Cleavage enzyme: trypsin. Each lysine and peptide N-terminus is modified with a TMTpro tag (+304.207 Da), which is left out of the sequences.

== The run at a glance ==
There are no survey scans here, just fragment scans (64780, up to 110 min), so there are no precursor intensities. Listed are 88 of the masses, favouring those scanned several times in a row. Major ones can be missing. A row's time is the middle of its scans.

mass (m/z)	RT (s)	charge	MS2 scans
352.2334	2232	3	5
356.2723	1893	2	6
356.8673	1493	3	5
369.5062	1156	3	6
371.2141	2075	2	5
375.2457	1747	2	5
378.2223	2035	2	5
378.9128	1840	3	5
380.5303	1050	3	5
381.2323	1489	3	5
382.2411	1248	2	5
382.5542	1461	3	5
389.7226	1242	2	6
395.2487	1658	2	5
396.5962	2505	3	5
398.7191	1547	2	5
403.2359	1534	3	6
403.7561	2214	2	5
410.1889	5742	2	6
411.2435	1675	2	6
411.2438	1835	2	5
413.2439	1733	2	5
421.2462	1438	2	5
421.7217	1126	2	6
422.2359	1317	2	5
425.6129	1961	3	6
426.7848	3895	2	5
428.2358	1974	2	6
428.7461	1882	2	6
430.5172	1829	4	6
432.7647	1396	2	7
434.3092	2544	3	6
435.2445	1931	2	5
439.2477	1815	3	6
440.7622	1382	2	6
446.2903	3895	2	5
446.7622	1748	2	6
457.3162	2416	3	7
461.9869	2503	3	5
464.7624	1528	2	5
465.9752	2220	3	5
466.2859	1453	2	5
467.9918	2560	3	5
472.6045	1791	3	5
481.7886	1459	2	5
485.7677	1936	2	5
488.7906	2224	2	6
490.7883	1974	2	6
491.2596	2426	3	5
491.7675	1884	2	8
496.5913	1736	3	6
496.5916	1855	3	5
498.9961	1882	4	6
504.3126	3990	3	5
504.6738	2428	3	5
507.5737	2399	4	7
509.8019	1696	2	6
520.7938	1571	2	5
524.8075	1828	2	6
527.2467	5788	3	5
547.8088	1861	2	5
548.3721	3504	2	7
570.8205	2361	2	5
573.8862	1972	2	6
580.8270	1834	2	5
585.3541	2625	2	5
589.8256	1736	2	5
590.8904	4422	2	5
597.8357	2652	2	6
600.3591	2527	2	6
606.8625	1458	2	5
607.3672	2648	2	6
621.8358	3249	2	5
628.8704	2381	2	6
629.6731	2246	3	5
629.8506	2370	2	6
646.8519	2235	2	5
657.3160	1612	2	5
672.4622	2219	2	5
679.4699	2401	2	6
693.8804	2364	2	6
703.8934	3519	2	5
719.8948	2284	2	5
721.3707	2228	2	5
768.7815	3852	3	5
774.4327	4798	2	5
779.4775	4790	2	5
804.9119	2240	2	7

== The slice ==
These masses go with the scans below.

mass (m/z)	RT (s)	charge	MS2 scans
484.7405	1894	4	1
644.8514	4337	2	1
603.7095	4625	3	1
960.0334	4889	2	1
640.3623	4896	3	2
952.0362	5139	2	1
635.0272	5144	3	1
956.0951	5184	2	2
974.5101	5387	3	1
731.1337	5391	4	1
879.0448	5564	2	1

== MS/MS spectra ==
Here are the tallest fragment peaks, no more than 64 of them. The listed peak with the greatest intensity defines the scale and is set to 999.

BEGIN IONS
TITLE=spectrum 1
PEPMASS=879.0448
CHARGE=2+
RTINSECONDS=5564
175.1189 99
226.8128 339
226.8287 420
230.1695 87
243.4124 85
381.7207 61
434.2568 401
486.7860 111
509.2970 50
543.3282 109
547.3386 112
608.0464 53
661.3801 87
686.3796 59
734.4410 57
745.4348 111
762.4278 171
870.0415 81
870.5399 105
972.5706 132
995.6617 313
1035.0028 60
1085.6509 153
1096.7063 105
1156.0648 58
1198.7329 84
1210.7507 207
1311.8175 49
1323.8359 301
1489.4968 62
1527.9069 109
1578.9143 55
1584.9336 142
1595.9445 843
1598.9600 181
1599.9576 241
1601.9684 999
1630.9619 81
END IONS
Peak assignments: 175.1189 = y1; 995.6617 = y9; 1096.7063 = y10; 1210.7507 = y11; 1323.8359 = y12; 434.2568 = b1; 547.3386 = b2; 661.3801 = b3; 762.4278 = b4; 972.5706 = b6; 1085.6509 = b7; 1198.7329 = b8; 1311.8175 = b9; 734.4410 = a4; 870.0415 = precursor-H2O++; 870.5399 = precursor-NH3++
Top candidate: EINTPILILSALR
P(correct): 99%

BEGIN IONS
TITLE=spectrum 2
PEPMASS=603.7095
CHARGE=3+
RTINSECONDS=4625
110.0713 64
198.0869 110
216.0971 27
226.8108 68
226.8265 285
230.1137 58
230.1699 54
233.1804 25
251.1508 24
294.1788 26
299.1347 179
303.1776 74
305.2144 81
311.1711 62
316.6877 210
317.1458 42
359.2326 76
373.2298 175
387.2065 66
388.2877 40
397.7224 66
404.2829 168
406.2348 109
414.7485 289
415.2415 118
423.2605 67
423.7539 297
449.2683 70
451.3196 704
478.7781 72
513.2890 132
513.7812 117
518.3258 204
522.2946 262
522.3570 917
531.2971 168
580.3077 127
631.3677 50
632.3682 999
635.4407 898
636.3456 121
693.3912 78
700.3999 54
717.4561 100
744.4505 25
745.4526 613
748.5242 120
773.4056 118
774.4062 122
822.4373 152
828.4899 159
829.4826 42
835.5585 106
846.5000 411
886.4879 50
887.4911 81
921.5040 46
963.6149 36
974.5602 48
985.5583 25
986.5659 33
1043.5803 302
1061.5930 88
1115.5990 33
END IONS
Peak assignments: 451.3196 = y1; 522.3570 = y2; 635.4407 = y3; 748.5242 = y4; 835.5585 = y5; 963.6149 = y6; 404.2829 = b1; 518.3258 = b2; 632.3682 = b3; 745.4526 = b4; 846.5000 = b5; 974.5602 = b6; 1061.5930 = b7; 828.4899 = b5-H2O; 1043.5803 = b7-H2O; 717.4561 = a4; 198.0869 = int(QS-H2O); 216.0971 = int(QS); 230.1137 = int(TQ); 299.1347 = int(TQS-H2O); 317.1458 = int(TQS); 305.2144 = intact tag
Top candidate: VNNLTQSILAK
P(correct): 99%
Further peaks fit a co-eluting peptide: GSMIEVLHSNFIR (3+, m/z 603.00): 449.2683 = b2; 580.3077 = b3; 636.3456 = y5; 693.3912 = b4; 773.4056 = y6; 822.4373 = b5; 886.4879 = y7; 921.5040 = b6; 985.5583 = y8

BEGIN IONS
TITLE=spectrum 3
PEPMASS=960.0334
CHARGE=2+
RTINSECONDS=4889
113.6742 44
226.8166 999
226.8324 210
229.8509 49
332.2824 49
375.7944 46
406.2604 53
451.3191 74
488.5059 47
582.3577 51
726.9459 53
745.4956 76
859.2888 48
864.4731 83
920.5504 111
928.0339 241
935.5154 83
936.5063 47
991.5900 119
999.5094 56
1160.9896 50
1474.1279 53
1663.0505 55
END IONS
Peak assignments: 451.3191 = y1; 582.3577 = y2; 920.5504 = y5; 991.5900 = y6; 406.2604 = b1; 999.5094 = b6; 864.4731 = b5-CH4SO; 935.5154 = b6-CH4SO; 928.0339 = precursor-CH4SO++
Top candidate: TM(+15.99)LFDAPLQMK
P(correct): 99%

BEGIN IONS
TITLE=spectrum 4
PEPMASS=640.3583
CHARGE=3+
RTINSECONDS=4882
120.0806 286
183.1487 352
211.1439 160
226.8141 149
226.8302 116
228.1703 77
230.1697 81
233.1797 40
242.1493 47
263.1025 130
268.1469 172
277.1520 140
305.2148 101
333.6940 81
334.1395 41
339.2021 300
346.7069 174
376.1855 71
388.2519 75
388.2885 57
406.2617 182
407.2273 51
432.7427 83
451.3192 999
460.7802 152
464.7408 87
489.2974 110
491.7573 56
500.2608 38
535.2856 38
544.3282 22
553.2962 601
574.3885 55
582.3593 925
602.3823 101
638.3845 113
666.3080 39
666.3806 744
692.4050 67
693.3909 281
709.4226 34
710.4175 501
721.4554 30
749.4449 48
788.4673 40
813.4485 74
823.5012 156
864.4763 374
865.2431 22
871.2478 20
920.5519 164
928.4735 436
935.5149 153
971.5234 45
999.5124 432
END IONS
Same neutral mass as scan 3, in a different charge state and at about the same time. Shared peaks include that scan's b1, b6, y1, y2 and y5.
Peak assignments: 451.3192 = y1; 582.3593 = y2; 710.4175 = y3; 823.5012 = y4; 920.5519 = y5; 460.7802 = y5++; 406.2617 = b1; 553.2962 = b2; 666.3806 = b3; 813.4485 = b4; 928.4735 = b5; 999.5124 = b6; 692.4050 = y3-H2O; 693.3909 = y3-NH3; 489.2974 = b2-CH4SO; 535.2856 = b2-H2O; 602.3823 = b3-CH4SO; 749.4449 = b4-CH4SO; 864.4763 = b5-CH4SO; 935.5149 = b6-CH4SO; 638.3845 = a3; 971.5234 = a6; 183.1487 = int(PL-CO); 211.1439 = int(PL); 242.1493 = int(LQ); 263.1025 = int(FD); 334.1395 = int(FDA); 339.2021 = int(PLQ); 376.1855 = int(LFD); 120.0806 = imm(F); 305.2148 = intact tag
Top candidate: TM(+15.99)LFDAPLQMK
P(correct): 99%

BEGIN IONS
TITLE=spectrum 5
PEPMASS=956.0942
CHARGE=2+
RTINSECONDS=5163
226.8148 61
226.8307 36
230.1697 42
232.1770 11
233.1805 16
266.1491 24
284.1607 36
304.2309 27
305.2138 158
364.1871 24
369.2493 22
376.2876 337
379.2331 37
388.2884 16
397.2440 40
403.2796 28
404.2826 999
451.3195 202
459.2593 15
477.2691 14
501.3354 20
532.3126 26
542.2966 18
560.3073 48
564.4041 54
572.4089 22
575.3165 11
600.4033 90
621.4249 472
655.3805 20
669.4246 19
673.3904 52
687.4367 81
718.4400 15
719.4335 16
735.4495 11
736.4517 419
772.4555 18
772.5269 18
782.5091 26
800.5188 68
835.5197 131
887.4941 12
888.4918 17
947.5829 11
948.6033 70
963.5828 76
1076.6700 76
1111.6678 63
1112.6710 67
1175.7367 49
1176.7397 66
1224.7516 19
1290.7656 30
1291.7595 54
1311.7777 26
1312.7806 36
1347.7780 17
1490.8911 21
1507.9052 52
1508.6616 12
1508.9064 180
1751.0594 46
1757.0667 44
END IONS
Peak assignments: 451.3195 = y1; 564.4041 = y2; 621.4249 = y3; 736.4517 = y4; 835.5197 = y5; 948.6033 = y6; 1111.6678 = y7; 1224.7516 = y8; 1311.7777 = y9; 1507.9052 = y11; 404.2826 = b1; 501.3354 = b2; 600.4033 = b3; 687.4367 = b4; 800.5188 = b5; 963.5828 = b6; 1076.6700 = b7; 1175.7367 = b8; 1290.7656 = b9; 1347.7780 = b10; 718.4400 = y4-H2O; 1490.8911 = y11-NH3; 669.4246 = b4-H2O; 782.5091 = b5-H2O; 376.2876 = a1; 572.4089 = a3; 772.5269 = a5; 947.5829 = precursor-NH3++; 266.1491 = int(PVS-H2O); 284.1607 = int(PVS); 364.1871 = int(SIY); 397.2440 = int(PVSI); 477.2691 = int(SIYL); 560.3073 = int(PVSIY); 673.3904 = int(PVSIYL); 305.2138 = intact tag; 1112.6710 = y7 13C; 1176.7397 = b8 13C; 1312.7806 = y9 13C
Top candidate: VPVSIYLVN(+0.98)GIK
P(correct): 99%

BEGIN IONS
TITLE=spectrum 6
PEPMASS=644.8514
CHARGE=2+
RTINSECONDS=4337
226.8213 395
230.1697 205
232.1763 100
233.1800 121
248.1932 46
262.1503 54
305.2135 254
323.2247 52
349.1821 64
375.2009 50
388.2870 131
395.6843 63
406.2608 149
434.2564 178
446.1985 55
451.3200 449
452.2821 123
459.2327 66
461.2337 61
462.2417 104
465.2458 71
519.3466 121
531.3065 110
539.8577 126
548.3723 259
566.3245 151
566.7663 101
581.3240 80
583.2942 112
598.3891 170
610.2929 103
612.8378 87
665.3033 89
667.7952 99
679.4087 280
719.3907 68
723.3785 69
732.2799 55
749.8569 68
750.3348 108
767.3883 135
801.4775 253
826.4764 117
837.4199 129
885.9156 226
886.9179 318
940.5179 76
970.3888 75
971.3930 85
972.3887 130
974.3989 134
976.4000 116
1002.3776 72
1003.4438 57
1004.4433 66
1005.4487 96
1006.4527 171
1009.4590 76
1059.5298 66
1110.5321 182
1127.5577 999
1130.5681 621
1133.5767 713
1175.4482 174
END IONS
Peak assignments: 262.1503 = y2; 349.1821 = y3; 610.2929 = y5; 723.3785 = y6; 837.4199 = y7; 452.2821 = b1; 566.3245 = b2; 679.4087 = b3; 826.4764 = b4; 940.5179 = b5; 446.1985 = y4-NH3; 305.2135 = intact tag
Top candidate: FNLFNSSR
P(correct): 90%

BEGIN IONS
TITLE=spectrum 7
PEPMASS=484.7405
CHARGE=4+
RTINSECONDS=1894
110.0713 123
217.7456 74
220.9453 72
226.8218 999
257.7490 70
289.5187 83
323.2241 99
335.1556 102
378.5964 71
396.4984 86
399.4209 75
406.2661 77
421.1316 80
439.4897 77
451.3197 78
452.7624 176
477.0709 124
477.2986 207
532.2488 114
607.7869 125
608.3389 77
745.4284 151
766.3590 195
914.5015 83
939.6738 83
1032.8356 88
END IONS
Peak assignments: 532.2488 = y6; 335.1556 = y7++; 766.3590 = y8; 607.7869 = y12++; 406.2661 = b1; 477.2986 = b2; 608.3389 = b3; 110.0713 = imm(H)
Top candidate: TAMNPVDHPHGGGEGR
P(correct): 90%

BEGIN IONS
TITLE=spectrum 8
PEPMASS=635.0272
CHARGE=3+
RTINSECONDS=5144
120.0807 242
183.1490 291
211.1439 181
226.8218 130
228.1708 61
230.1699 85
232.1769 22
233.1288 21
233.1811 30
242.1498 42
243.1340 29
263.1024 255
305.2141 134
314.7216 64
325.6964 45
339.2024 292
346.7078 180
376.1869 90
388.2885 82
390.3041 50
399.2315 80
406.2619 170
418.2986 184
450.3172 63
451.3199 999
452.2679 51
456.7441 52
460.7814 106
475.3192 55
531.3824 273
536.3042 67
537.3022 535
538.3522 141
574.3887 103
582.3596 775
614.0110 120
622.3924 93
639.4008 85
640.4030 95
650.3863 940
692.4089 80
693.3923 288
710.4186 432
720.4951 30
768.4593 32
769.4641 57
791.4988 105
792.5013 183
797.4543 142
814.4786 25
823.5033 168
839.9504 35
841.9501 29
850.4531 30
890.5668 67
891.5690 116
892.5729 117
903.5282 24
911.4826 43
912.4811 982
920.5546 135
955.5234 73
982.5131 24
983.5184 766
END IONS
Compared with scan 3, the neutral mass is about 15.99 Da lighter. Shared peaks include that scan's b1, y1, y2 and y5. Moved by the same mass: scan 3's b6 to 983.5184.
Peak assignments: 451.3199 = y1; 582.3596 = y2; 710.4186 = y3; 823.5033 = y4; 920.5546 = y5; 460.7814 = y5++; 406.2619 = b1; 537.3022 = b2; 650.3863 = b3; 797.4543 = b4; 912.4811 = b5; 983.5184 = b6; 692.4089 = y3-H2O; 693.3923 = y3-NH3; 903.5282 = y5-NH3; 452.2679 = y5-NH3++; 622.3924 = a3; 769.4641 = a4; 955.5234 = a6; 183.1490 = int(PL-CO); 211.1439 = int(PL); 242.1498 = int(LQ); 263.1024 = int(FD); 339.2024 = int(PLQ); 376.1869 = int(LFD); 120.0807 = imm(F); 305.2141 = intact tag
Top candidate: TMLFDAPLQMK
P(correct): 99%

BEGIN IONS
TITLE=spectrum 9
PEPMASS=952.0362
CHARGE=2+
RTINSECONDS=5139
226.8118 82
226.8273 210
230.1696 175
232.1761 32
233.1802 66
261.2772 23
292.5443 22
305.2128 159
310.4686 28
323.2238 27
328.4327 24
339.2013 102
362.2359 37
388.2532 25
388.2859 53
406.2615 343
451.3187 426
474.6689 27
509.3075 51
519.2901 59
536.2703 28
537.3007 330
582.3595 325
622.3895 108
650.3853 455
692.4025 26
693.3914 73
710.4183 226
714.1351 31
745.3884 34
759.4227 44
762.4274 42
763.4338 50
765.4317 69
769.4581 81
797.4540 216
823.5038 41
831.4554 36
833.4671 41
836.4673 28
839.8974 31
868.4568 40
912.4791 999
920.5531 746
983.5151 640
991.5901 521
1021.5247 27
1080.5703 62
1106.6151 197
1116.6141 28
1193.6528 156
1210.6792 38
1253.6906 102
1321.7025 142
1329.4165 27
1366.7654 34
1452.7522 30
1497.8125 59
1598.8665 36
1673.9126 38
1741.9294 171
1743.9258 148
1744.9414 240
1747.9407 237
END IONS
Same neutral mass as scan 8, in a different charge state and at about the same time. Shared peaks include scan 8's b4, b5, b6, y1, y2, y3, y4 and y5.
Peak assignments: 451.3187 = y1; 582.3595 = y2; 710.4183 = y3; 823.5038 = y4; 920.5531 = y5; 991.5901 = y6; 1106.6151 = y7; 1253.6906 = y8; 1366.7654 = y9; 1497.8125 = y10; 406.2615 = b1; 537.3007 = b2; 650.3853 = b3; 797.4540 = b4; 912.4791 = b5; 983.5151 = b6; 1080.5703 = b7; 1193.6528 = b8; 1321.7025 = b9; 1452.7522 = b10; 692.4025 = y3-H2O; 693.3914 = y3-NH3; 519.2901 = b2-H2O; 509.3075 = a2; 622.3895 = a3; 769.4581 = a4; 339.2013 = int(PLQ); 305.2128 = intact tag
Top candidate: TMLFDAPLQMK
P(correct): 99%

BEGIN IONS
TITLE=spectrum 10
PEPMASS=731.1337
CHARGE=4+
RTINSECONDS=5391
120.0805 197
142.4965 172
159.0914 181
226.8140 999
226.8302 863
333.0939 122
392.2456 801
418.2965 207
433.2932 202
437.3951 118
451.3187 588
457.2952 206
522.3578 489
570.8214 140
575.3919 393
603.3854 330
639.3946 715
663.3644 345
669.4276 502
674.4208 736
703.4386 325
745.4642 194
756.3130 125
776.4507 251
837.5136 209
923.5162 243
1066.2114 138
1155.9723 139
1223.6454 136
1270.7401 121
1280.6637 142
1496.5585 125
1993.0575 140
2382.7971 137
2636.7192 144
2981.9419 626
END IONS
Peak assignments: 451.3187 = y1; 522.3578 = y2; 669.4276 = y3; 837.5136 = y5; 663.3644 = b4; 776.4507 = b5; 923.5162 = b6; 1223.6454 = b8; 1280.6637 = b9; 120.0805 = imm(F); 159.0914 = imm(W)
Top candidate: EAGTIFWNGPM(+15.99)GIFENPAFAK
P(correct): 90%

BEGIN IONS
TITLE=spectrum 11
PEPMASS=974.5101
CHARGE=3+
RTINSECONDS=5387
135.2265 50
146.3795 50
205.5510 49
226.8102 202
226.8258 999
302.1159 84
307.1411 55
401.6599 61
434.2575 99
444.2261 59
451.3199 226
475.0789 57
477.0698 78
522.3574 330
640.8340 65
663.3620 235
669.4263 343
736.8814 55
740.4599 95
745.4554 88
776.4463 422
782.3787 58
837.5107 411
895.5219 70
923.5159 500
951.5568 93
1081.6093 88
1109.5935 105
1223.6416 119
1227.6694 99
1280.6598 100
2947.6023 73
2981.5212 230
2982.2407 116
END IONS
Same neutral mass as scan 10, in a different charge state and at about the same time. Shared peaks include scan 10's b5, b6, b8, b9, y1, y2, y3 and y5.
Peak assignments: 451.3199 = y1; 522.3574 = y2; 669.4263 = y3; 740.4599 = y4; 837.5107 = y5; 951.5568 = y6; 1227.6694 = y8; 434.2575 = b1; 663.3620 = b4; 776.4463 = b5; 923.5159 = b6; 1109.5935 = b7; 1223.6416 = b8; 1280.6598 = b9; 895.5219 = a6; 302.1159 = int(GPM(+15.99))
Top candidate: EAGTIFWNGPM(+15.99)GIFENPAFAK
P(correct): 99%

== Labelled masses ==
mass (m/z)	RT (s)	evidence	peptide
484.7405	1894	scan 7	TAMNPVDHPHGGGEGR
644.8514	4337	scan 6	FNLFNSSR
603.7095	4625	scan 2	VNNLTQSILAK
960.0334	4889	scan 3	TM(+15.99)LFDAPLQMK
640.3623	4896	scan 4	TM(+15.99)LFDAPLQMK
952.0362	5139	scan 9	TMLFDAPLQMK
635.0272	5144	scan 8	TMLFDAPLQMK
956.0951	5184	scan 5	VPVSIYLVN(+0.98)GIK
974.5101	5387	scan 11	EAGTIFWNGPM(+15.99)GIFENPAFAK
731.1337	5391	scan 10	EAGTIFWNGPM(+15.99)GIFENPAFAK
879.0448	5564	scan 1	EINTPILILSALR